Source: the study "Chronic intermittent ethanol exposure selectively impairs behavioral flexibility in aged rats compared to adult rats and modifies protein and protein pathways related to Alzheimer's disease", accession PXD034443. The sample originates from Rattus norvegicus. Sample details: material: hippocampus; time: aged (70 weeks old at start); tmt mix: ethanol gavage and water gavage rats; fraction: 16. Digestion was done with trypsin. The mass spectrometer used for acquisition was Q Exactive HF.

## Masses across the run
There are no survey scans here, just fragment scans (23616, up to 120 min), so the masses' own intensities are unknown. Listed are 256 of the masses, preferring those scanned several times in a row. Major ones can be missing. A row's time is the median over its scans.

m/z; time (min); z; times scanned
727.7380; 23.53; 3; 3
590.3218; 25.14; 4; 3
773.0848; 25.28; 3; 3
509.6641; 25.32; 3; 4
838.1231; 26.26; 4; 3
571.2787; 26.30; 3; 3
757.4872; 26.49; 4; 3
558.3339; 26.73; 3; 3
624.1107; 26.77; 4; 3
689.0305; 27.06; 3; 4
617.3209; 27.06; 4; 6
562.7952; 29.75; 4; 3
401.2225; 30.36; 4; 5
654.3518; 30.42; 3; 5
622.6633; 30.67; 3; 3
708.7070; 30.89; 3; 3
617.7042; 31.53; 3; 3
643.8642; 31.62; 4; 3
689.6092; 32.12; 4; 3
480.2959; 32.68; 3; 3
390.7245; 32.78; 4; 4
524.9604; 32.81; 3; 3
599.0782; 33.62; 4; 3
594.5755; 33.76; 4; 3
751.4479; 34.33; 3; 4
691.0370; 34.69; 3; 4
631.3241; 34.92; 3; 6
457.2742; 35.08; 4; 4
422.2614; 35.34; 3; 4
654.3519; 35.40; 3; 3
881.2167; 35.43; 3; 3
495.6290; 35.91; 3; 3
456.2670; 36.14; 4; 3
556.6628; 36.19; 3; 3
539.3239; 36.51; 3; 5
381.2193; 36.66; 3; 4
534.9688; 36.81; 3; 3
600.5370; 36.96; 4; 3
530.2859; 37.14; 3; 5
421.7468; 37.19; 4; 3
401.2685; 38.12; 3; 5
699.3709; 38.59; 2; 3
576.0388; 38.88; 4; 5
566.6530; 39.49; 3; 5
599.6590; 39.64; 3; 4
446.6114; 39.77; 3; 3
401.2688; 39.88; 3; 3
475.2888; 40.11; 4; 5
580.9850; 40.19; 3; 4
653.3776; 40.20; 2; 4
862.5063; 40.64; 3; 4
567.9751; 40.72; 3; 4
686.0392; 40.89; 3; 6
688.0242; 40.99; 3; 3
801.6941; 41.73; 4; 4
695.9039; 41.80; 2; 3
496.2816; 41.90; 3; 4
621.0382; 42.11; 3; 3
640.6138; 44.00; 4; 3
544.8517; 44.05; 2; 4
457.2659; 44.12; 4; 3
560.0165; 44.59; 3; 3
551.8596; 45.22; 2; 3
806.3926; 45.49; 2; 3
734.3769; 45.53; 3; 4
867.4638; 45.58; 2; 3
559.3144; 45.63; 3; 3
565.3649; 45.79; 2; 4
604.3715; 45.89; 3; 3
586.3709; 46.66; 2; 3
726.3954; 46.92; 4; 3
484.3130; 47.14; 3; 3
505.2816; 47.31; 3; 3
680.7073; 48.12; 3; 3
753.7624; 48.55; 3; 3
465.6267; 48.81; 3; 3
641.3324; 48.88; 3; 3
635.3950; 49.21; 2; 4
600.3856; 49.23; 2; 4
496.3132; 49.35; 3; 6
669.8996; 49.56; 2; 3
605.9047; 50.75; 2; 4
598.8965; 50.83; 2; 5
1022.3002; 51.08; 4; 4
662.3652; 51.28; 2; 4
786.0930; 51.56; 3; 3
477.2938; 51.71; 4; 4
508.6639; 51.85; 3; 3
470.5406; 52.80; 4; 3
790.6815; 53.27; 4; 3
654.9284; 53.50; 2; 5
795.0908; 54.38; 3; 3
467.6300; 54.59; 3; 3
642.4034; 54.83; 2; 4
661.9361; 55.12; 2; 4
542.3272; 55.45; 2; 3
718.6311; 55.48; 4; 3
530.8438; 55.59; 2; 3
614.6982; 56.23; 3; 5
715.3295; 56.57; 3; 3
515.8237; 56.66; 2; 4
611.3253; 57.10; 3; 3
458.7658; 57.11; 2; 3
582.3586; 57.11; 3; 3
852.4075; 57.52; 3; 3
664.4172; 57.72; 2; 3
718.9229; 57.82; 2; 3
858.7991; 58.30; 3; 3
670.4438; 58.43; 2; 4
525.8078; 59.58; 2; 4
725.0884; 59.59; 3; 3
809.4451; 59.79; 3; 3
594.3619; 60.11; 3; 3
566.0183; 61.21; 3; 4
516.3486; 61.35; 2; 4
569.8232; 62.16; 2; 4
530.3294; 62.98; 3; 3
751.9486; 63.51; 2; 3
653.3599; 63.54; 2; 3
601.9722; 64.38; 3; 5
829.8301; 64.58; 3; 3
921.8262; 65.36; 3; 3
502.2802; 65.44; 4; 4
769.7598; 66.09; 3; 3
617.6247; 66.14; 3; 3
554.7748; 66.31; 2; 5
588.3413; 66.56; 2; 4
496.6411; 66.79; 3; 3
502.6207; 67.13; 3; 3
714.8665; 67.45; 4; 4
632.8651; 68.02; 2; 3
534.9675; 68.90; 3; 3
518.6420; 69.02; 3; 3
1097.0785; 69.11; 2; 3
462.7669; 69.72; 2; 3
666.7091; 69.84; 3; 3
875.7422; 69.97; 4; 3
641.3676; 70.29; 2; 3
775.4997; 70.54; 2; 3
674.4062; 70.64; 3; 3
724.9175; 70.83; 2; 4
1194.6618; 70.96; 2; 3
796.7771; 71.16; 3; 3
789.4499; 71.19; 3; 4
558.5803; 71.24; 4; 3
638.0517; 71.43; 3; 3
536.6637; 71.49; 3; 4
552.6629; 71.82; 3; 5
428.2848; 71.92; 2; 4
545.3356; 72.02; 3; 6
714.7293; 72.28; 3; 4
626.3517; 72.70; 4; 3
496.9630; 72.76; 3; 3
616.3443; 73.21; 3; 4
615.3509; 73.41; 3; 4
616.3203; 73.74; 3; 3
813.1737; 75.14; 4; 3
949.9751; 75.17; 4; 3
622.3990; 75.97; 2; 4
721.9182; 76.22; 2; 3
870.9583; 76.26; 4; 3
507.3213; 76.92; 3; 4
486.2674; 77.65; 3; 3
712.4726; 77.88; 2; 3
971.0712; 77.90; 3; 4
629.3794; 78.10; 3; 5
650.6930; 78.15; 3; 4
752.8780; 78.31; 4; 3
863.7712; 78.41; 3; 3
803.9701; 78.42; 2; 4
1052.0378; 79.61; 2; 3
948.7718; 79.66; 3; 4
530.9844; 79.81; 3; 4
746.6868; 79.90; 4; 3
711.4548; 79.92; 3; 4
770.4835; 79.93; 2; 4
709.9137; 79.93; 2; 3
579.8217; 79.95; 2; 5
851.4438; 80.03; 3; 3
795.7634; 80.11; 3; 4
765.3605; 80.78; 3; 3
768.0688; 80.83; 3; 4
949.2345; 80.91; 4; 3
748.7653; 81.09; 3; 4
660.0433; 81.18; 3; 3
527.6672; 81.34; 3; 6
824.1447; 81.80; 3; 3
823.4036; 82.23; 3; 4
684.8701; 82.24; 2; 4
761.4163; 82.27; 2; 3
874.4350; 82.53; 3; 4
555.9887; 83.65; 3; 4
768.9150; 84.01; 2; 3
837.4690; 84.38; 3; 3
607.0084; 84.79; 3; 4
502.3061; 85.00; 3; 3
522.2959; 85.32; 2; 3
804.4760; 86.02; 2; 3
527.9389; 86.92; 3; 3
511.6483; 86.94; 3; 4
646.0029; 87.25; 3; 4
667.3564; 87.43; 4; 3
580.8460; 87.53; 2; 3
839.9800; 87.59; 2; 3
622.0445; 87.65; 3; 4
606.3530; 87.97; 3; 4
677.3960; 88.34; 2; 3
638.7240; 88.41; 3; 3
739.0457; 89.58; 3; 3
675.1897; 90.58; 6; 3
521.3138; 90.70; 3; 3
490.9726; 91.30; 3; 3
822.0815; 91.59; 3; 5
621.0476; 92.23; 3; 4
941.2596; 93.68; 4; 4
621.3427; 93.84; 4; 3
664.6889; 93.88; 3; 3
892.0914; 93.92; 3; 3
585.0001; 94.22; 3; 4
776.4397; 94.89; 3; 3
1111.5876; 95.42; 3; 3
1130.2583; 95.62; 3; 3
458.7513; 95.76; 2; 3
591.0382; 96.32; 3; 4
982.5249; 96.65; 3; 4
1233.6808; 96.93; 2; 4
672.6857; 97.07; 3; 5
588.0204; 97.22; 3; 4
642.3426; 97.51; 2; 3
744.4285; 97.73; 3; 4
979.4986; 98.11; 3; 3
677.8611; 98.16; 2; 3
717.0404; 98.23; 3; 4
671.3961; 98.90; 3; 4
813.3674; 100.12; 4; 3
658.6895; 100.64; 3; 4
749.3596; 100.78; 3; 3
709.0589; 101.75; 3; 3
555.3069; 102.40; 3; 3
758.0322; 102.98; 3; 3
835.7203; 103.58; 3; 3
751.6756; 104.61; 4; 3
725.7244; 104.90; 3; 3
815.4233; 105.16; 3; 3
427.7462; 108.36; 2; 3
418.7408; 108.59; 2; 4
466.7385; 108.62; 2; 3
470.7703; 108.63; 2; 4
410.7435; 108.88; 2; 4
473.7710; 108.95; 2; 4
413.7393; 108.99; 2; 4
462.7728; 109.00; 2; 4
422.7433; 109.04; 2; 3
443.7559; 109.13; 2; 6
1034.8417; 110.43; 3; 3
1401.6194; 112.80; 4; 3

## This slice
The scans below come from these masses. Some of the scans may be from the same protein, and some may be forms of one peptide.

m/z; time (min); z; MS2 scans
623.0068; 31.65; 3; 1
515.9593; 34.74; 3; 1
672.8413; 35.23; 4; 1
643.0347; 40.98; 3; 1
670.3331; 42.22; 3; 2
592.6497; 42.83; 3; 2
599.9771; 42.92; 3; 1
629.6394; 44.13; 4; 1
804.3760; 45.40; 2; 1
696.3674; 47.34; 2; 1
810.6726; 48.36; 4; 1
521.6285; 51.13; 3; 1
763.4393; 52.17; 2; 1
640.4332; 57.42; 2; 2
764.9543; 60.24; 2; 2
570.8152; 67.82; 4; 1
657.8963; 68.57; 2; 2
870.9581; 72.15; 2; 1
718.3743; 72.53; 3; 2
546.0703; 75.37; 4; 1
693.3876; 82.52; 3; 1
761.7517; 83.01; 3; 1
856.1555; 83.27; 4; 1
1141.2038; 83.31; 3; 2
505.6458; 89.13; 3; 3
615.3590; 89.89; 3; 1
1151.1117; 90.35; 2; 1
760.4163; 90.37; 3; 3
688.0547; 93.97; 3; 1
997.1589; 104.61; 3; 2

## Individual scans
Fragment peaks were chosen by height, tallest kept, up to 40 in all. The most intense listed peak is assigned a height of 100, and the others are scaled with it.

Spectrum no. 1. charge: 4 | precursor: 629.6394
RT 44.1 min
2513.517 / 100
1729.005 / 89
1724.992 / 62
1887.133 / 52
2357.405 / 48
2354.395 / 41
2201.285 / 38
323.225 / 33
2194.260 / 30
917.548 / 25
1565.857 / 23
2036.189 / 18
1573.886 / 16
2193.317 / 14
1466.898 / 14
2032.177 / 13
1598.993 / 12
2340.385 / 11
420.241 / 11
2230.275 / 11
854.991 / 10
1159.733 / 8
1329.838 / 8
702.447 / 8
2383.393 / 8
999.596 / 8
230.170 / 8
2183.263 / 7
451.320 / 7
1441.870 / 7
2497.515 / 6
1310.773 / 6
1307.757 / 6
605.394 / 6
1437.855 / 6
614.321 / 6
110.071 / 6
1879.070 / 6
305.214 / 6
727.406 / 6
Proposed sequence: unknown

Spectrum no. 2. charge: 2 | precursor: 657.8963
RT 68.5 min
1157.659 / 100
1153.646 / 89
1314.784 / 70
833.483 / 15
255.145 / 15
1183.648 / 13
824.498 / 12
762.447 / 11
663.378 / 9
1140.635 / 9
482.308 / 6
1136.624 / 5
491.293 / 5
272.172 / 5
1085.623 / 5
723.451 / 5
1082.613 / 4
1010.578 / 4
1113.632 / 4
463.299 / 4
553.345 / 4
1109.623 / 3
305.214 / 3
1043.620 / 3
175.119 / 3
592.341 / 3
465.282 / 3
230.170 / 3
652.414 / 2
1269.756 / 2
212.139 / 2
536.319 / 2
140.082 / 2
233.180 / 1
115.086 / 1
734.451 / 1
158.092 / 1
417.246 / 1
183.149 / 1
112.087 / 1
Proposed sequence: (tmtpro)-WTAVAPLPR
ID confidence: very high
From: Kelch repeat and BTB domain containing 11 (Kbtbd11, D4A5J1)
Peak labels: 112.087 (imm(R-NH3)), 158.092 (y1-NH3), 175.119 (y1), 255.145 (y2-NH3), 272.172 (y2), 305.214 (tag ion), 463.299 (a1), 465.282 (y4-NH3), 482.308 (y4), 491.293 (b1), 536.319 (y5-NH3), 553.345 (y5), 592.341 (b2), 652.414 (y6), 663.378 (b3), 723.451 (y7), 734.451 (a4), 762.447 (b4), 824.498 (y8), 833.483 (b5), 1043.620 (b7), 1314.784 (parent)

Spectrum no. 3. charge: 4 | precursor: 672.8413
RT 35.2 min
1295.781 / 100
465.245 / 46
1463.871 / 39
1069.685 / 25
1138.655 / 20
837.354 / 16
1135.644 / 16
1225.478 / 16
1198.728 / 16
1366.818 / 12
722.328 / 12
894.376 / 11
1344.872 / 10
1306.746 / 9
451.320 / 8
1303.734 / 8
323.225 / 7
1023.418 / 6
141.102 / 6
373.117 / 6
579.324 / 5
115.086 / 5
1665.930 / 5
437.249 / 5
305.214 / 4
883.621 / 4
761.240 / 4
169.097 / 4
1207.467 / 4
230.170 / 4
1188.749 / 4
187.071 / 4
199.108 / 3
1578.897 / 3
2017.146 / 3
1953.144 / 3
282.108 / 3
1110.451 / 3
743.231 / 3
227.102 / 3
Proposed sequence: (tmtpro)-C(cam)PC(cam)DGESDPAPEGEK(tmtpro)K(tmtpro)
ID confidence: very high
From: Palmitoyltransferase (Zdhhc6, F1LQB4)
Peak labels: 141.102 (int. PA-CO), 169.097 (int. PA), 187.071 (int. GE), 199.108 (int. PE-CO), 227.102 (int. PE), 305.214 (tag ion), 373.117 (int. PC(cam)D), 437.249 (a1), 451.320 (y1), 465.245 (b1), 722.328 (b3), 837.354 (b4), 883.621 (y2), 894.376 (b5), 1023.418 (b6), 1069.685 (y4), 1110.451 (b7), 1198.728 (y5), 1207.467 (b8-H2O), 1225.478 (b8), 1295.781 (y6), 1366.818 (y7), 1463.871 (y8), 1578.897 (y9), 1665.930 (y10)

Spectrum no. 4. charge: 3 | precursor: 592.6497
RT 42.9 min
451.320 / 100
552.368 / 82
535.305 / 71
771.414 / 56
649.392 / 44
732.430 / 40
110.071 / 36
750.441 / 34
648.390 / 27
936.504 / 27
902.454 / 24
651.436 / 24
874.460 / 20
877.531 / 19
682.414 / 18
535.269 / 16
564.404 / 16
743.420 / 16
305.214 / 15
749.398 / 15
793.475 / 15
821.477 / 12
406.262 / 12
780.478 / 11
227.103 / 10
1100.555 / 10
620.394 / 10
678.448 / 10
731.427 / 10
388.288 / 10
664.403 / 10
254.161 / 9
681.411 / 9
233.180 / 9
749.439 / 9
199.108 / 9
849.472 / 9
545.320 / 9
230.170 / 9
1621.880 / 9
Proposed sequence: (tmtpro)-TELTADC(cam)ETK(tmtpro)
ID confidence: very high
From: T-kininogen 1 (Map1, P01048) (or a close relative)
Peak labels: 305.214 (tag ion), 406.262 (b1), 451.320 (y1), 535.305 (b2), 552.368 (y2), 620.394 (a3), 648.390 (b3), 681.411 (y3), 731.427 (b4-H2O), 749.439 (b4)

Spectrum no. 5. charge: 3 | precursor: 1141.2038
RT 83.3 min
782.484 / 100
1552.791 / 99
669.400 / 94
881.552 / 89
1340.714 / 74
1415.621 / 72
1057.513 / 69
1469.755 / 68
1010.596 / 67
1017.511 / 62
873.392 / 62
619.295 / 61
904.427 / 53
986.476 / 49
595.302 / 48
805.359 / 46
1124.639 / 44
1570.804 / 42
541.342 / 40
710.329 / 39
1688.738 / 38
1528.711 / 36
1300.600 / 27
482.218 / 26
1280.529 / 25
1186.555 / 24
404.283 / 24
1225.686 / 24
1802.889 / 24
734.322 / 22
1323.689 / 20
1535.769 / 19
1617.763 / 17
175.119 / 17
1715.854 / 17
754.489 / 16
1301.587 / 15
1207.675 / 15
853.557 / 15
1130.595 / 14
Proposed sequence: (tmtpro)-VHQLVENTDETYC(cam)IDNEALYDIC(cam)FR
ID confidence: very high
From: Tubulin beta-2B chain (Tubb2b, Q3KRE8) (or a close relative)
Peak labels: 175.119 (y1), 404.283 (b1), 482.218 (y3), 541.342 (b2), 595.302 (y4), 669.400 (b3), 710.329 (y5), 754.489 (a4), 782.484 (b4), 853.557 (a5), 873.392 (y6), 881.552 (b5), 986.476 (y7), 1010.596 (b6), 1057.513 (y8), 1124.639 (b7), 1186.555 (y9), 1207.675 (b8-H2O), 1225.686 (b8), 1300.600 (y10), 1323.689 (b9-NH3), 1340.714 (b9), 1415.621 (y11), 1469.755 (b10), 1528.711 (y12), 1552.791 (b11-H2O), 1570.804 (b11), 1688.738 (y13), 1715.854 (b12-H2O)

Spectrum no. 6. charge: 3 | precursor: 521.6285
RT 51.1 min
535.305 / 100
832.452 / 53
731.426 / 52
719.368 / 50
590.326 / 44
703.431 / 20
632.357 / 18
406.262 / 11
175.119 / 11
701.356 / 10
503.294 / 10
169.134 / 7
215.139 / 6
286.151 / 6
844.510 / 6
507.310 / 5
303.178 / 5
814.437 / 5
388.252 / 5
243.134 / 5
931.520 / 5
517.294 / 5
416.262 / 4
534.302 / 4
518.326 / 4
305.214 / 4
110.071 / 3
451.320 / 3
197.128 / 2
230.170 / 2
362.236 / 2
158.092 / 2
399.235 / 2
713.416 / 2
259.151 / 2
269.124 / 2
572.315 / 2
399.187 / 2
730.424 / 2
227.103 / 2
Proposed sequence: (tmtpro)-TEPVLESSLQR
ID confidence: very high
From: non-specific serine/threonine protein kinase (Tnik, A0A0G2K490)
Peak labels: 158.092 (y1-NH3), 169.134 (int. PV-CO), 175.119 (y1), 197.128 (int. PV), 215.139 (int. LE-CO), 227.103 (int. EP), 243.134 (int. LE), 286.151 (y2-NH3), 303.178 (y2), 305.214 (tag ion), 399.235 (y3-NH3), 406.262 (b1), 416.262 (y3), 503.294 (y4), 507.310 (a2), 517.294 (b2-H2O), 535.305 (b2), 572.315 (y5-H2O), 590.326 (y5), 632.357 (b3), 701.356 (y6-H2O), 703.431 (a4), 713.416 (b4-H2O), 719.368 (y6), 731.426 (b4), 814.437 (y7-H2O), 832.452 (y7), 844.510 (b5), 931.520 (y8)

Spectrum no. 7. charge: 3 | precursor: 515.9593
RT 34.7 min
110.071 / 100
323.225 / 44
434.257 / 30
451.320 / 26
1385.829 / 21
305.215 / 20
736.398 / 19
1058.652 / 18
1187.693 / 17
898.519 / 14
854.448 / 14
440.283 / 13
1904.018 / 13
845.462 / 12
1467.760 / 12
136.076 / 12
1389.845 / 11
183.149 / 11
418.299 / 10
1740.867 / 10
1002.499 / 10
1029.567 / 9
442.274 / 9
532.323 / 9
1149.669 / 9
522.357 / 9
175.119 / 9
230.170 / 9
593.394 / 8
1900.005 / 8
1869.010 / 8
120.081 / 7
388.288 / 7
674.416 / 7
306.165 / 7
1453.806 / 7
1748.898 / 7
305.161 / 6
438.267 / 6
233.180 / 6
Proposed sequence: (tmtpro)-HHLQQLFYR
ID confidence: high
From: Zinc transporter ZIP6 (Slc39a6, Q4V887)
Peak labels: 110.071 (imm(H)), 120.081 (imm(F)), 136.076 (imm(Y)), 175.119 (y1), 305.215 (tag ion), 442.274 (b1), 674.416 (b3-H2O), 854.448 (y6)

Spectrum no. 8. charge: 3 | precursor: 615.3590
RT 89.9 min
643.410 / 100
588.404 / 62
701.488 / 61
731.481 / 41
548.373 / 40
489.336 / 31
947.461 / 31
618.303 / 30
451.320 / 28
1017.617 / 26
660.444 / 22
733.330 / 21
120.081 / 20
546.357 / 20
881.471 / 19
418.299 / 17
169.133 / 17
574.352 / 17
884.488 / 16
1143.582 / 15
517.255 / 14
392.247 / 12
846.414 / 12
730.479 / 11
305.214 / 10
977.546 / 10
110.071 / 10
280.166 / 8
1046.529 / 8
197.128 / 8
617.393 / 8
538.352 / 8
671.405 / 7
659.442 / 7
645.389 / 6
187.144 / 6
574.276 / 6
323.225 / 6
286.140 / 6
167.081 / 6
Proposed sequence: (tmtpro)-IAVLPVTLDTPMNR
ID confidence: very high
From: Dihydropteridine reductase (Qdpr, P11348)
Peak labels: 305.214 (tag ion), 418.299 (b1), 489.336 (b2), 517.255 (y4), 588.404 (b3), 618.303 (y5), 701.488 (b4), 733.330 (y6), 846.414 (y7), 947.461 (y8), 1046.529 (y9), 1143.582 (y10)

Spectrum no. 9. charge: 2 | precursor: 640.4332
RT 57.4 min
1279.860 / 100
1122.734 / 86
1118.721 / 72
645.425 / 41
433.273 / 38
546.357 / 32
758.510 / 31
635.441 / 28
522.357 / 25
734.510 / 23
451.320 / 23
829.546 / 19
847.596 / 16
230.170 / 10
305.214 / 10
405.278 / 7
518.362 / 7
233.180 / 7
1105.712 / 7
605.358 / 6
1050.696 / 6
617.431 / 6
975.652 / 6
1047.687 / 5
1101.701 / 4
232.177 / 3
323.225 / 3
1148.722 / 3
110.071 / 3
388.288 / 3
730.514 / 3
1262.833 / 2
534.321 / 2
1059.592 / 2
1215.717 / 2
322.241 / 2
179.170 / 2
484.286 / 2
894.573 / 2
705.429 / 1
Proposed sequence: (tmtpro)-AGVLLAK(tmtpro)
ID confidence: low
Alternative assignments: (tmtpro)-AGLVLAK(tmtpro), low
From: AarF domain containing kinase 2 (Predicted) (Adck2, A6IEV4), if the peptide is right
Peak labels (top candidate): 305.214 (tag ion), 405.278 (a2), 433.273 (b2), 451.320 (y1), 522.357 (y2), 617.431 (y3-H2O), 635.441 (y3), 645.425 (b4), 730.514 (y4-H2O), 758.510 (b5), 829.546 (b6), 847.596 (y5), 1279.860 (parent)

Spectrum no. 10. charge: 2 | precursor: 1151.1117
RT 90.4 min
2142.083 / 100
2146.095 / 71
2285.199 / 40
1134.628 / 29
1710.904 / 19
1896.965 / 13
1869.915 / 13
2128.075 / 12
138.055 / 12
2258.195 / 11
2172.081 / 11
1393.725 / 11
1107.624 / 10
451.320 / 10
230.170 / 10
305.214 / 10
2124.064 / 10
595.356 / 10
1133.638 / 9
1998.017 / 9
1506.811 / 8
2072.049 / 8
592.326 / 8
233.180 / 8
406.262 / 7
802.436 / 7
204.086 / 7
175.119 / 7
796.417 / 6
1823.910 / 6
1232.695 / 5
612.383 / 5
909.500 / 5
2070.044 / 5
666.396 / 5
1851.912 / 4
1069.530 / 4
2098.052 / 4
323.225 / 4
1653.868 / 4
Proposed sequence: unidentified

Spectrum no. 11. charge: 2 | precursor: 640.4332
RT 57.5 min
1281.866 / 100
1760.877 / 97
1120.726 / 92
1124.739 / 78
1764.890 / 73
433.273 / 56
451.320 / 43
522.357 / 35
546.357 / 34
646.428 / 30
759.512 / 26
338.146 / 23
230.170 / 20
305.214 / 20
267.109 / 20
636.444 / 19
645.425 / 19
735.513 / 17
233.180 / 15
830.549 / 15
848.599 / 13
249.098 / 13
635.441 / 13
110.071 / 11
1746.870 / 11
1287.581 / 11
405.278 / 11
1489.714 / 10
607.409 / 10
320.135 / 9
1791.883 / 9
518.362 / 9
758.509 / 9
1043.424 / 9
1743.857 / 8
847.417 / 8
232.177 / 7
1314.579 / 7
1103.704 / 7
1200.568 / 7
Proposed sequence: (tmtpro)-AGVLLAK(tmtpro)
ID confidence: high
From: AarF domain containing kinase 2 (Predicted) (Adck2, A6IEV4)
Peak labels: 305.214 (tag ion), 405.278 (a2), 433.273 (b2), 451.320 (y1), 522.357 (y2), 635.441 (y3), 645.425 (b4), 758.509 (b5)

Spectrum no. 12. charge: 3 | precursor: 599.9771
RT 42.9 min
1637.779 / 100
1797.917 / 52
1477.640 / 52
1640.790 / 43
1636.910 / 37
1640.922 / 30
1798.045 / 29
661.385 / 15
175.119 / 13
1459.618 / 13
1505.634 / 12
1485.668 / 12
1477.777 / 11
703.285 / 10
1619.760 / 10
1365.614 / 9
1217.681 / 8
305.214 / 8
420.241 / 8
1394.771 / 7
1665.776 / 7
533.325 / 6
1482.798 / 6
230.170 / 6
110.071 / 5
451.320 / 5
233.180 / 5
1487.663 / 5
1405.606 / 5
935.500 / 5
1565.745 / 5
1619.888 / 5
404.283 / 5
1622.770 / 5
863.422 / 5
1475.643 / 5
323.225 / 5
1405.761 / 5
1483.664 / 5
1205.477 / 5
Proposed sequence: no confident match

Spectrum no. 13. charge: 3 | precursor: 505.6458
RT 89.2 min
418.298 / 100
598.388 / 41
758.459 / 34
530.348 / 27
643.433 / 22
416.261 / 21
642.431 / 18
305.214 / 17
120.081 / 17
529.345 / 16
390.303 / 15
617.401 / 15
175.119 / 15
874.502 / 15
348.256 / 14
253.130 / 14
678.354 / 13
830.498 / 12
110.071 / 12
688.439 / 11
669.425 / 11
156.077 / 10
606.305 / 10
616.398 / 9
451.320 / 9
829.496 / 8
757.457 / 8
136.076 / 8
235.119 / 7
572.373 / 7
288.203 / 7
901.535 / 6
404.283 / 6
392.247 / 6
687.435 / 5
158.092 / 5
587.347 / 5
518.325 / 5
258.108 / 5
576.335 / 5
Proposed sequence: (tmtpro)-LPTAADLLQIR
ID confidence: very high
From: Phospholipid-transporting ATPase (Atp9a, A0A8I6GI47)
Peak labels: 158.092 (y1-NH3), 175.119 (y1), 258.108 (int. AAD), 288.203 (y2), 305.214 (tag ion), 390.303 (a1), 416.261 (y3), 418.298 (b1), 529.345 (y4), 598.388 (b3-H2O), 616.398 (b3), 642.431 (y5), 669.425 (b4-H2O), 687.435 (b4), 757.457 (y6)

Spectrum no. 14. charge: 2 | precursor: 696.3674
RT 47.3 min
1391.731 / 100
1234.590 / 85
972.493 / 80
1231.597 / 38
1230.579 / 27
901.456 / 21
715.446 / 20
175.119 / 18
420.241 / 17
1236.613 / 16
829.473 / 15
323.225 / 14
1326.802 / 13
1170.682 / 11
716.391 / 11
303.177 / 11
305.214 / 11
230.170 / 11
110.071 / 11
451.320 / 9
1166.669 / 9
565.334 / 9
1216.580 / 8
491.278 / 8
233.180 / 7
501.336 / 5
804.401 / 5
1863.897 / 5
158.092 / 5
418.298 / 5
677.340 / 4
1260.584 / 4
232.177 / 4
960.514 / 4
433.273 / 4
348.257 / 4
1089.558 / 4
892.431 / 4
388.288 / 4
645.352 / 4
Proposed sequence: (tmtpro)-DAPGALMEAGR
ID confidence: very high
From: non-specific serine/threonine protein kinase (Wnk2, A0A0G2KAS8)
Peak labels: 158.092 (y1-NH3), 175.119 (y1), 303.177 (y3), 305.214 (tag ion), 420.241 (b1), 491.278 (b2), 645.352 (b4), 716.391 (b5), 804.401 (y8), 829.473 (b6), 901.456 (y9), 960.514 (b7), 972.493 (y10), 1089.558 (b8), 1391.731 (parent)

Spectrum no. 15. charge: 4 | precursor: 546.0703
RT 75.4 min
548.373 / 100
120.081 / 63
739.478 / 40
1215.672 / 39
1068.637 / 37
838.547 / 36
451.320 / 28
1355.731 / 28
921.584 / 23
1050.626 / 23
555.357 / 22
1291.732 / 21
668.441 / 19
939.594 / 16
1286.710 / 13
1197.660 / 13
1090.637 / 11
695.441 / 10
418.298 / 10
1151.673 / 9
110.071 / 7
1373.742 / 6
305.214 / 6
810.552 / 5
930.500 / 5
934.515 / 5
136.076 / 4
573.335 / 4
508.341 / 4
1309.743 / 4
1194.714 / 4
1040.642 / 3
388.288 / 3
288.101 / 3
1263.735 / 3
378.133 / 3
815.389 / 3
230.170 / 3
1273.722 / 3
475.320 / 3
Proposed sequence: (tmtpro)-IHLAVTEM(ox)ASLFPK(tmtpro)
ID confidence: very high
From: ARF GTPase-activating protein GIT1 (Git1, Q9Z272)
Peak labels: 110.071 (imm(H)), 120.081 (imm(F)), 305.214 (tag ion), 378.133 (int. TEM(ox)), 418.298 (b1), 451.320 (y1), 548.373 (y2), 555.357 (b2), 668.441 (b3), 695.441 (y3), 739.478 (b4), 810.552 (a5), 838.547 (b5), 921.584 (b6-H2O), 939.594 (b6), 1040.642 (a7), 1050.626 (b7-H2O), 1068.637 (b7), 1151.673 (b8-CH4SO), 1197.660 (b8-H2O), 1215.672 (b8), 1286.710 (b9), 1309.743 (b10-CH4SO), 1355.731 (b10-H2O), 1373.742 (b10)

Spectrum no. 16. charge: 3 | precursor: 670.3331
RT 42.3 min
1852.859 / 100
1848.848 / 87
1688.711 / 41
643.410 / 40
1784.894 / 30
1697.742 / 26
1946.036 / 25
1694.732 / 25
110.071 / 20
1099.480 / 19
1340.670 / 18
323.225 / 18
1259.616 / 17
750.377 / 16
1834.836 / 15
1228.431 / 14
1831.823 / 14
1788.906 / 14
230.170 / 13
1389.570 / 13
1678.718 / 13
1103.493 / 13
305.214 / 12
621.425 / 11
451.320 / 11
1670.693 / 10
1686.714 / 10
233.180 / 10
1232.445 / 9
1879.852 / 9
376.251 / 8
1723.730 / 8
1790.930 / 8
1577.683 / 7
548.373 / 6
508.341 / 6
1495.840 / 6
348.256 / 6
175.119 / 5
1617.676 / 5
Proposed sequence: (tmtpro)-AC(cam)VDSNENGDLGK(tmtpro) with a sodium ion in place of a proton (+21.982 Da); the site is not settled
ID confidence: low
From: Tripeptidyl-peptidase 2 (Tpp2, Q64560), if the peptide is right
Peak labels: 305.214 (tag ion), 348.256 (a1), 376.251 (b1), 451.320 (y1), 508.341 (y2), 621.425 (y3), 750.377 (b4), 1259.616 (y9)

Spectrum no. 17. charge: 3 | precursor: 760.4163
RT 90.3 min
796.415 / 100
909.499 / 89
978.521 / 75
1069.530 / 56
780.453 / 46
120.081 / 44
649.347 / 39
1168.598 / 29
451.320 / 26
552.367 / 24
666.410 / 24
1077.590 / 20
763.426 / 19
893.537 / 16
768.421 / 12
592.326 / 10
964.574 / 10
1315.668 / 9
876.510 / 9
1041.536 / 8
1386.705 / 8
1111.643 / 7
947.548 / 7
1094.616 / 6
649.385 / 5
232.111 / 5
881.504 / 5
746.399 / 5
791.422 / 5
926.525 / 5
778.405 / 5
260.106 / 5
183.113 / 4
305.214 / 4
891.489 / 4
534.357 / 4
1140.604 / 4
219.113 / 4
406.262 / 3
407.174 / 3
Proposed sequence: (tmtpro)-TGEGFLC(cam)VFAINNTK(tmtpro)
ID confidence: very high
From: GTPase KRas (Kras, P08644) (or a close relative)
Peak labels: 120.081 (imm(F)), 219.113 (int. FA), 232.111 (int. C(cam)V-CO), 260.106 (int. C(cam)V), 305.214 (tag ion), 406.262 (b1), 407.174 (int. C(cam)VF), 451.320 (y1), 534.357 (y2-H2O), 552.367 (y2), 592.326 (b3), 649.347 (b4), 649.385 (y3-NH3), 666.410 (y3), 763.426 (y4-NH3), 768.421 (a5), 778.405 (b5-H2O), 780.453 (y4), 796.415 (b5), 876.510 (y5-NH3), 881.504 (a6), 891.489 (b6-H2O), 893.537 (y5), 909.499 (b6), 947.548 (y6-NH3), 964.574 (y6), 1041.536 (a7), 1069.530 (b7), 1094.616 (y7-NH3), 1111.643 (y7), 1140.604 (a8), 1168.598 (b8), 1315.668 (b9), 1386.705 (b10)

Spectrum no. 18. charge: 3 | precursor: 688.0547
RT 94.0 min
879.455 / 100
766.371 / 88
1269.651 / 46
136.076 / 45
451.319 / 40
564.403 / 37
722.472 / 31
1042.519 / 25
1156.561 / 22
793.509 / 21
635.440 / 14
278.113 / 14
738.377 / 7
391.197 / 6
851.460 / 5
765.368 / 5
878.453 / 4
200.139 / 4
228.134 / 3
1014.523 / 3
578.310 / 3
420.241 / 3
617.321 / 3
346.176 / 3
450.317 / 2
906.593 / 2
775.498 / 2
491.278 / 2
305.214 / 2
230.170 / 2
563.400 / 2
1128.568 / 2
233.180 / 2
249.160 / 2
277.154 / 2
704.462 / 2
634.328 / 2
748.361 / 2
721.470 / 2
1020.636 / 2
Proposed sequence: (tmtpro)-DASGMLYNLASAIK(tmtpro)
ID confidence: very high
From: Serine/threonine-protein kinase DCLK1 (Dclk1, O08875)
Peak labels: 136.076 (imm(Y)), 200.139 (int. NL-CO), 228.134 (int. NL), 249.160 (int. LY-CO), 277.154 (int. LY), 278.113 (int. YN), 305.214 (tag ion), 391.197 (int. LYN), 420.241 (b1), 451.319 (y1), 491.278 (b2), 564.403 (y2), 578.310 (b3), 617.321 (b4-H2O), 635.440 (y3), 704.462 (y4-H2O), 722.472 (y4), 738.377 (a5), 748.361 (b5-H2O), 766.371 (b5), 775.498 (y5-H2O), 793.509 (y5), 851.460 (a6), 879.455 (b6), 906.593 (y6), 1014.523 (a7), 1020.636 (y7), 1042.519 (b7), 1128.568 (a8), 1156.561 (b8), 1269.651 (b9)

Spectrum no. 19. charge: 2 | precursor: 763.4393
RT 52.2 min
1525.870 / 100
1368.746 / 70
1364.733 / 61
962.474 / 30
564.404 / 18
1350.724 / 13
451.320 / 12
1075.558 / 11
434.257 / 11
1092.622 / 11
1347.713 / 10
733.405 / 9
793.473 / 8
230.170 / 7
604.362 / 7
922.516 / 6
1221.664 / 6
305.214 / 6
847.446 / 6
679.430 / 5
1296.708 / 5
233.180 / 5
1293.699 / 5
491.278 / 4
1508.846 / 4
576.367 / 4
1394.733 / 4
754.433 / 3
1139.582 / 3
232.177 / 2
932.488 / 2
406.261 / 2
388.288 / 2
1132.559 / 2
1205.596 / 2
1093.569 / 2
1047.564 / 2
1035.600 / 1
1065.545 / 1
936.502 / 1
Proposed sequence: (tmtpro)-EGLENDLK(tmtpro)
ID confidence: very high
From: Programmed cell death 6-interacting protein (Pdcd6ip, Q9QZA2)
Peak labels: 305.214 (tag ion), 406.261 (a1), 434.257 (b1), 451.320 (y1), 491.278 (b2), 564.404 (y2), 576.367 (a3), 604.362 (b3), 679.430 (y3), 733.405 (b4), 754.433 (parent-H2O++), 793.473 (y4), 847.446 (b5), 922.516 (y5), 962.474 (b6), 1035.600 (y6), 1047.564 (a7), 1075.558 (b7), 1092.622 (y7), 1525.870 (parent)

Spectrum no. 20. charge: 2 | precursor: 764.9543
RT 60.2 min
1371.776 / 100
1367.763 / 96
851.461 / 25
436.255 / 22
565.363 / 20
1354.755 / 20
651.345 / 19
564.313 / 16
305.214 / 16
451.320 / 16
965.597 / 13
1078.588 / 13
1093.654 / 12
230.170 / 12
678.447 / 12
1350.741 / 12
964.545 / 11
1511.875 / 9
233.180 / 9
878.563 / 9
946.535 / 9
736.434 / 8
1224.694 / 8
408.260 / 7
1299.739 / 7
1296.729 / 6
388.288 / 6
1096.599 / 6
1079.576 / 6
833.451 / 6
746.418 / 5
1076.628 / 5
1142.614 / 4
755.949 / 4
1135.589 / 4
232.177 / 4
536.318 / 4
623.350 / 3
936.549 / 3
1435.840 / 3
Proposed sequence: (tmtpro)-MQSLSLNK(tmtpro)
ID confidence: very high
From: 28 kDa heat- and acid-stable phosphoprotein (Pdap1, Q62785)
Peak labels: 305.214 (tag ion), 408.260 (a1), 436.255 (b1), 451.320 (y1), 536.318 (a2), 564.313 (b2), 565.363 (y2), 623.350 (a3), 651.345 (b3), 678.447 (y3), 746.418 (b4-H2O), 755.949 (parent-H2O++), 833.451 (b5-H2O), 851.461 (b5), 878.563 (y5), 936.549 (a6), 946.535 (b6-H2O), 964.545 (b6), 965.597 (y6), 1076.628 (y7-NH3), 1078.588 (b7), 1093.654 (y7)

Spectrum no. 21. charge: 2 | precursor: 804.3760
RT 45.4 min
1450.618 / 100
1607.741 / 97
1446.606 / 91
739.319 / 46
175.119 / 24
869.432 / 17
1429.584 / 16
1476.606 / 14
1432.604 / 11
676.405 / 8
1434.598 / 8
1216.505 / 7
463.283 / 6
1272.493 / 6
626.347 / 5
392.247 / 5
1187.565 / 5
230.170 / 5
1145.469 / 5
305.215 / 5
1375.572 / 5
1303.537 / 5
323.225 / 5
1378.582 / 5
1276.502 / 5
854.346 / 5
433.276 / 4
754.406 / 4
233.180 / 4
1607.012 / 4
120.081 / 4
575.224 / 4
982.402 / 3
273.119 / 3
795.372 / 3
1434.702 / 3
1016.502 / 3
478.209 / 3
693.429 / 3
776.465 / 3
Proposed sequence: (tmtpro)-SAYQDFNGMDR
ID confidence: very high
From: DBIRD complex subunit ZNF326 (Zfp326, A0ABK0LL74)
Peak labels: 120.081 (imm(F)), 175.119 (y1), 273.119 (y2-NH3), 305.215 (tag ion), 392.247 (b1), 463.283 (b2), 478.209 (y4), 575.224 (y5-NH3), 626.347 (b3), 739.319 (y6), 754.406 (b4), 795.372 (parent-H2O++), 854.346 (y7), 869.432 (b5), 982.402 (y8), 1016.502 (b6), 1145.469 (y9), 1187.565 (b8), 1216.505 (y10), 1607.741 (parent)

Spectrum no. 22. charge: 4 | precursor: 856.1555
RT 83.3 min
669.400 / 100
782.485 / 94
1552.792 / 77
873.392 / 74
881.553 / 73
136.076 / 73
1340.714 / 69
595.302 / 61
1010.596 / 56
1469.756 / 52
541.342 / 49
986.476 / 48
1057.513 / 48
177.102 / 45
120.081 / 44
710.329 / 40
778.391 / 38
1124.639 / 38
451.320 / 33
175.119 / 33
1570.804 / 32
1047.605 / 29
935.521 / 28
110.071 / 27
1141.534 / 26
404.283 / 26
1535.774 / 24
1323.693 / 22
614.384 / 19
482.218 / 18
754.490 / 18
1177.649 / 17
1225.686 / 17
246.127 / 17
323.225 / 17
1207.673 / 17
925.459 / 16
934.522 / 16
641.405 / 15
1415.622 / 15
Same neutral mass as scan 5, in a different charge state and at about the same time. Shared peaks include scan 5's y1, y3, y4, y5, y6, y7, y8 and y11.
Proposed sequence: (tmtpro)-VHQLVENTDETYC(cam)IDNEALYDIC(cam)FR
ID confidence: very high
From: Tubulin beta-2B chain (Tubb2b, Q3KRE8) (or a close relative)
Peak labels: 110.071 (imm(H)), 120.081 (imm(F)), 136.076 (imm(Y)), 175.119 (y1), 404.283 (b1), 482.218 (y3), 541.342 (b2), 595.302 (y4), 641.405 (a3), 669.400 (b3), 710.329 (y5), 754.490 (a4), 782.485 (b4), 873.392 (y6), 881.553 (b5), 986.476 (y7), 1010.596 (b6), 1057.513 (y8), 1124.639 (b7), 1207.673 (b8-H2O), 1225.686 (b8), 1323.693 (b9-NH3), 1340.714 (b9), 1415.622 (y11), 1469.756 (b10), 1552.792 (b11-H2O), 1570.804 (b11)

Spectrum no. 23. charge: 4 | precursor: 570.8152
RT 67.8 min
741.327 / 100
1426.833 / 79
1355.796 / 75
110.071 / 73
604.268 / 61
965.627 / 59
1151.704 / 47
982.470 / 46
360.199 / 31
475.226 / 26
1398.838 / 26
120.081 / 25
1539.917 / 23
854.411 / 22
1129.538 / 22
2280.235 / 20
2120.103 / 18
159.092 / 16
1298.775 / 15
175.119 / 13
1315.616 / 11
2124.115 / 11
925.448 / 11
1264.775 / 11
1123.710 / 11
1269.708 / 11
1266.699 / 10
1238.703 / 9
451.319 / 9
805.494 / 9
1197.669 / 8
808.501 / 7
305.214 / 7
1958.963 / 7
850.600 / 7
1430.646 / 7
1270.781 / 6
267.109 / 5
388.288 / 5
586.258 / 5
Proposed sequence: (tmtpro)-LK(tmtpro)DWFGALHEDANR
ID confidence: very high
From: Testican-1 (Spock1, A0A8I6A6U2)
Peak labels: 110.071 (imm(H)), 120.081 (imm(F)), 159.092 (imm(W)), 175.119 (y1), 267.109 (int. HE), 305.214 (tag ion), 360.199 (y3), 475.226 (y4), 586.258 (y5-H2O), 604.268 (y5), 741.327 (y6), 850.600 (b2), 854.411 (y7), 925.448 (y8), 965.627 (b3), 982.470 (y9), 1123.710 (a4), 1129.538 (y10), 1151.704 (b4), 1270.781 (a5), 1298.775 (b5), 1315.616 (y11), 1355.796 (b6), 1398.838 (a7), 1426.833 (b7), 1430.646 (y12), 1539.917 (b8), 2280.235 (parent)

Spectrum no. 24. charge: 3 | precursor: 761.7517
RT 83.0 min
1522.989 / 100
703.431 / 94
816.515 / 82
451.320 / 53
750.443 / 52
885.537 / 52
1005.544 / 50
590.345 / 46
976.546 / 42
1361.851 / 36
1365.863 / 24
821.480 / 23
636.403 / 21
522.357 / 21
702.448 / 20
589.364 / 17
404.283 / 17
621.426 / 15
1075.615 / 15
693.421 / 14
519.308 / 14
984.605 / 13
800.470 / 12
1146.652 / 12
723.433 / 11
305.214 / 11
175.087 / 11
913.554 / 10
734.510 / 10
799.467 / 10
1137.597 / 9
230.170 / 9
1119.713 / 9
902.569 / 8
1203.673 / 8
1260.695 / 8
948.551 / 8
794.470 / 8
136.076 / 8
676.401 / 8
Proposed sequence: (tmtpro)-VDAILC(cam)VAGGW(ox)AGGNAK(tmtpro)
ID confidence: high
From: Dihydropteridine reductase (Qdpr, P11348)
Peak labels: 305.214 (tag ion), 404.283 (b1), 451.320 (y1), 519.308 (b2), 522.357 (y2), 590.345 (b3), 636.403 (y3), 676.401 (y4-NH3), 693.421 (y4), 703.431 (b4), 750.443 (y5), 816.515 (b5), 821.480 (y6), 948.551 (a6), 976.546 (b6), 1075.615 (b7), 1137.597 (y9), 1146.652 (b8), 1203.673 (b9), 1260.695 (b10)

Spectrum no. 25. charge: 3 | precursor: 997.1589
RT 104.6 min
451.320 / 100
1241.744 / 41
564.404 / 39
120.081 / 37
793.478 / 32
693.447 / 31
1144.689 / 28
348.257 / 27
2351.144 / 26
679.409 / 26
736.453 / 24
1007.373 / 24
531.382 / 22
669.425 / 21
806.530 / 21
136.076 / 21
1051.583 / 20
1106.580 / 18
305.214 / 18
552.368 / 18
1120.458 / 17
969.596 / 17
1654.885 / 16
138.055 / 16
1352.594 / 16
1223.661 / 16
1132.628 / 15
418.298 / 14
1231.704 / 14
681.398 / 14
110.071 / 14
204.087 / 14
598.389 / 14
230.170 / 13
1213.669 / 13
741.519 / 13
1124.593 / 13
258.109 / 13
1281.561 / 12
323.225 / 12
Proposed sequence: (tmtpro)-SMDS(ph)SDLSDGAVTLQEYLELK(tmtpro)
ID confidence: low
Alternative assignments: (tmtpro)-SMDSS(ph)DLSDGAVTLQEYLELK(tmtpro), very low; (tmtpro)-S(ph)MDSSDLSDGAVTLQEYLELK(tmtpro), very low
From: ARF GTPase-activating protein GIT1 (Git1, Q9Z272)
Peak labels (top candidate): 136.076 (imm(Y)), 305.214 (tag ion), 451.320 (y1), 564.404 (y2), 693.447 (y3), 806.530 (y4), 969.596 (y5), 1007.373 (b6), 1120.458 (b7), 1281.561 (b10-H3PO4), 1352.594 (b11-H3PO4)

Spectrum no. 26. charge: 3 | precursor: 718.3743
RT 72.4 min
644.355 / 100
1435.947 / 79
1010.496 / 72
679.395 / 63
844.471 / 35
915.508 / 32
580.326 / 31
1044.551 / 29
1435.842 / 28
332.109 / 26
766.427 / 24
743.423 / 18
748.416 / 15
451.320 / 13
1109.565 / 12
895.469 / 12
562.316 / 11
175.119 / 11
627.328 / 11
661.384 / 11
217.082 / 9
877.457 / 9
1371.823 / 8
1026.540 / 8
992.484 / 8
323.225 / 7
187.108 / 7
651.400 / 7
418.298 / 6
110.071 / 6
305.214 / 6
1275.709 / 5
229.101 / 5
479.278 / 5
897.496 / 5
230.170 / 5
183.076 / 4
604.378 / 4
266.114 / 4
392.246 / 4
Proposed sequence: (tmtpro)-SSTVSEDVEATVPMLQR
ID confidence: very high
From: Volume-regulated anion channel subunit LRRC8A (Lrrc8a, Q4V8I7)
Peak labels: 175.119 (y1), 187.108 (int. VS), 217.082 (int. SE), 229.101 (int. PM), 305.214 (tag ion), 332.109 (int. SED), 392.246 (b1), 479.278 (b2), 562.316 (b3-H2O), 580.326 (b3), 627.328 (y5-NH3), 644.355 (y5), 651.400 (a4), 661.384 (b4-H2O), 679.395 (b4), 743.423 (y6), 748.416 (b5-H2O), 766.427 (b5), 844.471 (y7), 877.457 (b6-H2O), 895.469 (b6), 897.496 (y8-H2O), 915.508 (y8), 992.484 (b7-H2O), 1010.496 (b7), 1026.540 (y9-H2O), 1044.551 (y9), 1109.565 (b8)

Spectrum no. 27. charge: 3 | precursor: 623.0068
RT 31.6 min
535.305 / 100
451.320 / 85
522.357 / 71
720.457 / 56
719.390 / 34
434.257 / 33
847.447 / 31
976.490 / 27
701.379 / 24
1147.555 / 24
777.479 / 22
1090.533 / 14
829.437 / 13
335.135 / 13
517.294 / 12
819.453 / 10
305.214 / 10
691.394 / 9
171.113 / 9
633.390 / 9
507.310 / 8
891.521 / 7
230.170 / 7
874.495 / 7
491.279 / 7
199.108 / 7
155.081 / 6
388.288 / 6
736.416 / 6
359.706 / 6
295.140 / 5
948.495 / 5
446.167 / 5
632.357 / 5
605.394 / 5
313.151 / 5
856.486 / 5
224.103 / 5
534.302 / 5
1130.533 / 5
Proposed sequence: (tmtpro)-ETPSQENGPTAK(tmtpro)
ID confidence: very high
From: Protein phosphatase 1G (Ppm1g, F1LNI5)
Peak labels: 155.081 (int. GP), 171.113 (int. TP-CO), 199.108 (int. TP), 295.140 (int. PSQ-H2O), 305.214 (tag ion), 313.151 (int. PSQ), 434.257 (b1), 451.320 (y1), 507.310 (a2), 517.294 (b2-H2O), 522.357 (y2), 535.305 (b2), 605.394 (y3-H2O), 632.357 (b3), 691.394 (a4), 701.379 (b4-H2O), 719.390 (b4), 720.457 (y4), 777.479 (y5), 819.453 (a5), 829.437 (b5-H2O), 847.447 (b5), 874.495 (y6-NH3), 891.521 (y6), 948.495 (a6), 976.490 (b6), 1090.533 (b7), 1130.533 (b8-NH3), 1147.555 (b8)

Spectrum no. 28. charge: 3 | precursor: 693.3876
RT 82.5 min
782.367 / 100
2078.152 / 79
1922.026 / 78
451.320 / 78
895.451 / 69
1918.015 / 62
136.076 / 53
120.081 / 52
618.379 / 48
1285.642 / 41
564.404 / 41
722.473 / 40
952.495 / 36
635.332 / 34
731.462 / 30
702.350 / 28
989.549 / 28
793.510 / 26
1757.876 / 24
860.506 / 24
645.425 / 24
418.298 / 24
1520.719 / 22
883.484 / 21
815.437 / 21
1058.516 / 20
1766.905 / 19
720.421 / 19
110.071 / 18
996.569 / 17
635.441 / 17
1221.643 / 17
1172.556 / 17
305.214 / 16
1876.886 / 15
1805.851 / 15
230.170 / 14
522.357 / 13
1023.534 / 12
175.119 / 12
Compared with scan 18, this peptide measures about 16.00 Da heavier. Shared peaks include scan 18's y1, y2, y3, y4 and y5. Shifted by that mass: that scan's b5 to 782.367, b6 to 895.451, b7 to 1058.516, b8 to 1172.556, b9 to 1285.642.
Proposed sequence: (tmtpro)-DASGM(ox)LYNLASAIK(tmtpro)
ID confidence: very high
From: Serine/threonine-protein kinase DCLK1 (Dclk1, O08875)
Peak labels: 136.076 (imm(Y)), 305.214 (tag ion), 451.320 (y1), 564.404 (y2), 635.332 (b4), 635.441 (y3), 722.473 (y4), 782.367 (b5), 793.510 (y5), 895.451 (b6), 1058.516 (b7), 1172.556 (b8), 1221.643 (b9-CH4SO), 1285.642 (b9), 2078.152 (parent)

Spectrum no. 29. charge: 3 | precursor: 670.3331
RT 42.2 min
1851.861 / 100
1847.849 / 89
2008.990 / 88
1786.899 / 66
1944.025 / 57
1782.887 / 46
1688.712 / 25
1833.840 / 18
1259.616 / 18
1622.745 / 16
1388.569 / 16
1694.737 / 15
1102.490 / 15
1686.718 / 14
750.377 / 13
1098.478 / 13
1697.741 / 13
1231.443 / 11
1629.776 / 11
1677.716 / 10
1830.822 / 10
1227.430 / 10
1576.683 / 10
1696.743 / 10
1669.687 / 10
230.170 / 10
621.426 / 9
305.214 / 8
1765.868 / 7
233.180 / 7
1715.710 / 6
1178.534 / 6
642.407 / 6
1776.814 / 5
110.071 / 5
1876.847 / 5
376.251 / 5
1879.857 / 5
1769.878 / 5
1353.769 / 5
Proposed sequence: (tmtpro)-AC(cam)VDSNENGDLGK(tmtpro) and a sodium ion in place of a proton (+21.982 Da), position not fixed by the fragments
ID confidence: low
From: Tripeptidyl-peptidase 2 (Tpp2, Q64560), if the peptide is right
Peak labels: 305.214 (tag ion), 376.251 (b1), 621.426 (y3), 750.377 (b4), 1259.616 (y9), 1388.569 (b10), 2008.990 (parent)

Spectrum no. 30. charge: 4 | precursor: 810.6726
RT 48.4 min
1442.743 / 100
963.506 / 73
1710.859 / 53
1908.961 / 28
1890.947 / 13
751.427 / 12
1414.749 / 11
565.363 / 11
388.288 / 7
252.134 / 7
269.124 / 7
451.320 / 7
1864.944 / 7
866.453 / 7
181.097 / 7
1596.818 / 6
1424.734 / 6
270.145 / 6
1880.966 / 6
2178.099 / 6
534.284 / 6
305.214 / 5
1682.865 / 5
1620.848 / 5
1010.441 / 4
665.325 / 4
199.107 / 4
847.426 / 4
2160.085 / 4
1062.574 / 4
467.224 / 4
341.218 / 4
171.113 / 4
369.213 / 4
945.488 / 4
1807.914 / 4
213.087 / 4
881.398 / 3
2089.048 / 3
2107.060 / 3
Proposed sequence: (tmtpro)-GGDMSEEK(tmtpro)PGNPTPTAVPDGENK(tmtpro)
ID confidence: very high
From: Thioredoxin-related transmembrane protein 2 (Tmx2, Q5XIK2)
Peak labels: 171.113 (int. AV), 181.097 (int. PT-H2O), 199.107 (int. PT), 213.087 (int. PD), 252.134 (int. PTA-H2O), 269.124 (int. PGN), 270.145 (int. PTA), 305.214 (tag ion), 369.213 (int. PTAV), 451.320 (y1), 467.224 (int. PGNPT), 534.284 (b3), 565.363 (y2), 665.325 (b4), 751.427 (y4), 847.426 (b11-NH3++), 866.453 (y5), 881.398 (b6), 945.488 (y6-H2O), 963.506 (y6), 1010.441 (b7), 1062.574 (y7), 1414.749 (y11-H2O), 1424.734 (b8-H2O), 1442.743 (b8), 1596.818 (b10), 1682.865 (y14-H2O), 1710.859 (b11), 1807.914 (b12), 1880.966 (a13), 1890.947 (b13-H2O), 1908.961 (b13), 2089.048 (b15-H2O), 2107.060 (b15), 2160.085 (b16-H2O), 2178.099 (b16)

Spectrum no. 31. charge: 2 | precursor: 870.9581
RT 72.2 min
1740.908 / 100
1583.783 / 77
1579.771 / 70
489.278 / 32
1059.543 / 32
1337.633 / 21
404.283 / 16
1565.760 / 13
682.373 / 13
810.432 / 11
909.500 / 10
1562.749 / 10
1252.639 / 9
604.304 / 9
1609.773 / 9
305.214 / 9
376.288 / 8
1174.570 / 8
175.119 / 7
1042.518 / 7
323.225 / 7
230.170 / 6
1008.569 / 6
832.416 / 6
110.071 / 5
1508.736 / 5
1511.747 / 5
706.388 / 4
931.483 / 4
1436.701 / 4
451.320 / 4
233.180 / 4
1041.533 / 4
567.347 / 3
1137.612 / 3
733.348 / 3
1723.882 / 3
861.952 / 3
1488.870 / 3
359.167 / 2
Proposed sequence: (tmtpro)-VYDQVVEDLNSR
ID confidence: very high
From: RNA polymerase II subunit A C-terminal domain phosphatase SSU72 (Ssu72, Q4KLK9)
Peak labels: 175.119 (y1), 305.214 (tag ion), 359.167 (y3-NH3), 376.288 (a1), 404.283 (b1), 489.278 (y4), 567.347 (b2), 604.304 (y5), 682.373 (b3), 733.348 (y6), 810.432 (b4), 832.416 (y7), 861.952 (parent-H2O++), 909.500 (b5), 931.483 (y8), 1008.569 (b6), 1041.533 (y9-H2O), 1042.518 (y9-NH3), 1059.543 (y9), 1137.612 (b7), 1174.570 (y10), 1252.639 (b8), 1337.633 (y11), 1740.908 (parent)

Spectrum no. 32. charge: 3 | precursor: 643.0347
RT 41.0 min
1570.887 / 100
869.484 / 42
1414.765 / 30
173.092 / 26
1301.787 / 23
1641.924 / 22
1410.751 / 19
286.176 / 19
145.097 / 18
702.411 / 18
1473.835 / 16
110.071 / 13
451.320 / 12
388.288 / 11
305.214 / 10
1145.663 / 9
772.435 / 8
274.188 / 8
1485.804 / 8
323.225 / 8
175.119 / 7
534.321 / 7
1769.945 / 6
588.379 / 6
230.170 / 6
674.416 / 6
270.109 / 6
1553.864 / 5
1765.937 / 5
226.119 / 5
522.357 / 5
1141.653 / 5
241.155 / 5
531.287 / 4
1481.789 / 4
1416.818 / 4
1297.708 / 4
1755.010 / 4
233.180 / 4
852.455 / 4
Proposed sequence: TAIAPGDK(tmtpro)PQIQEVR
ID confidence: very high
From: Anion exchange protein 3 (Slc4a3, P23348)
Peak labels: 145.097 (a2), 173.092 (b2), 175.119 (y1), 226.119 (int. PQ), 270.109 (int. PGD), 274.188 (y2), 286.176 (b3), 305.214 (tag ion), 531.287 (y4), 702.411 (int. PGDK(tmtpro)), 772.435 (y6), 852.455 (y7-NH3), 869.484 (y7), 1301.787 (y8), 1416.818 (y9), 1473.835 (y10), 1553.864 (y11-NH3), 1570.887 (y11), 1641.924 (y12), 1755.010 (y13)

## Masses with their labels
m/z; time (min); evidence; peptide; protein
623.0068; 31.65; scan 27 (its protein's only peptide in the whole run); (tmtpro)-ETPSQENGPTAK(tmtpro); Ppm1g (rests on one peptide)
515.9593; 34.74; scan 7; (tmtpro)-HHLQQLFYR; Slc39a6
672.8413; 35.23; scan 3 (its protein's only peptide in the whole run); (tmtpro)-C(cam)PC(cam)DGESDPAPEGEK(tmtpro)K(tmtpro); Zdhhc6 (rests on one peptide)
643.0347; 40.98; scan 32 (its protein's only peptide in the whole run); TAIAPGDK(tmtpro)PQIQEVR; Slc4a3 (rests on one peptide)
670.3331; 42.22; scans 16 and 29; (tmtpro)-AC(cam)VDSNENGDLGK(tmtpro) plus a sodium ion in place of a proton (+21.982 Da), site not determined (only a guess); Tpp2, if the peptide is right
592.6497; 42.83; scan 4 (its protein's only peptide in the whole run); (tmtpro)-TELTADC(cam)ETK(tmtpro); Map1 (or a close relative) (rests on one peptide)
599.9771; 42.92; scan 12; unknown; -
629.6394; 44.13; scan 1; unknown; -
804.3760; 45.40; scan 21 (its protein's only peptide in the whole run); (tmtpro)-SAYQDFNGMDR; Zfp326 (rests on one peptide)
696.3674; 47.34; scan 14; (tmtpro)-DAPGALMEAGR; Wnk2
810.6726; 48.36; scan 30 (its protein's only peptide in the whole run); (tmtpro)-GGDMSEEK(tmtpro)PGNPTPTAVPDGENK(tmtpro); Tmx2 (rests on one peptide)
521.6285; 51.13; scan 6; (tmtpro)-TEPVLESSLQR; Tnik
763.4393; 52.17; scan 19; (tmtpro)-EGLENDLK(tmtpro); Pdcd6ip
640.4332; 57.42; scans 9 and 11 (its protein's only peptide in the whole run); (tmtpro)-AGVLLAK(tmtpro); Adck2 (rests on one peptide)
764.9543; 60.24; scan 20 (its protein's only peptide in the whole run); (tmtpro)-MQSLSLNK(tmtpro); Pdap1 (rests on one peptide)
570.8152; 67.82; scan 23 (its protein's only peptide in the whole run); (tmtpro)-LK(tmtpro)DWFGALHEDANR; Spock1 (rests on one peptide)
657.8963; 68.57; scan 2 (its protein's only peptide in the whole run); (tmtpro)-WTAVAPLPR; Kbtbd11 (rests on one peptide)
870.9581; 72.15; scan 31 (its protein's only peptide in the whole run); (tmtpro)-VYDQVVEDLNSR; Ssu72 (rests on one peptide)
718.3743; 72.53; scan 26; (tmtpro)-SSTVSEDVEATVPMLQR; Lrrc8a
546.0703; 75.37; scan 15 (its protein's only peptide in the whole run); (tmtpro)-IHLAVTEM(ox)ASLFPK(tmtpro); Git1 (rests on one peptide)
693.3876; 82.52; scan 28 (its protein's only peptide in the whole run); (tmtpro)-DASGM(ox)LYNLASAIK(tmtpro); Dclk1 (rests on one peptide)
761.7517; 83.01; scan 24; (tmtpro)-VDAILC(cam)VAGGW(ox)AGGNAK(tmtpro); Qdpr
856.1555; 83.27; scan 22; (tmtpro)-VHQLVENTDETYC(cam)IDNEALYDIC(cam)FR; Tubb2b (or a close relative)
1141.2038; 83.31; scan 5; (tmtpro)-VHQLVENTDETYC(cam)IDNEALYDIC(cam)FR; Tubb2b (or a close relative)
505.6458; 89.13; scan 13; (tmtpro)-LPTAADLLQIR; Atp9a
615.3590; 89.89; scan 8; (tmtpro)-IAVLPVTLDTPMNR; Qdpr
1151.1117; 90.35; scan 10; unknown; -
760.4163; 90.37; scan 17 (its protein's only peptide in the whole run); (tmtpro)-TGEGFLC(cam)VFAINNTK(tmtpro); Kras (or a close relative) (rests on one peptide)
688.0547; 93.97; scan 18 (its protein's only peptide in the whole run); (tmtpro)-DASGMLYNLASAIK(tmtpro); Dclk1 (rests on one peptide)
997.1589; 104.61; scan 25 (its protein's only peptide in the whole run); (tmtpro)-SMDS(ph)SDLSDGAVTLQEYLELK(tmtpro) (site uncertain); Git1 (rests on one peptide)

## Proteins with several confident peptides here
- Scans 8 and 24: 2 peptides of Dihydropteridine reductase (Qdpr, P11348). These scans cover residues 77-93 and 175-188 of its 241 residues.
- Scans 15 and 25: 2 peptides of ARF GTPase-activating protein GIT1 (Git1, Q9Z272). These scans cover residues 419-439 and 687-700 of its 770 residues.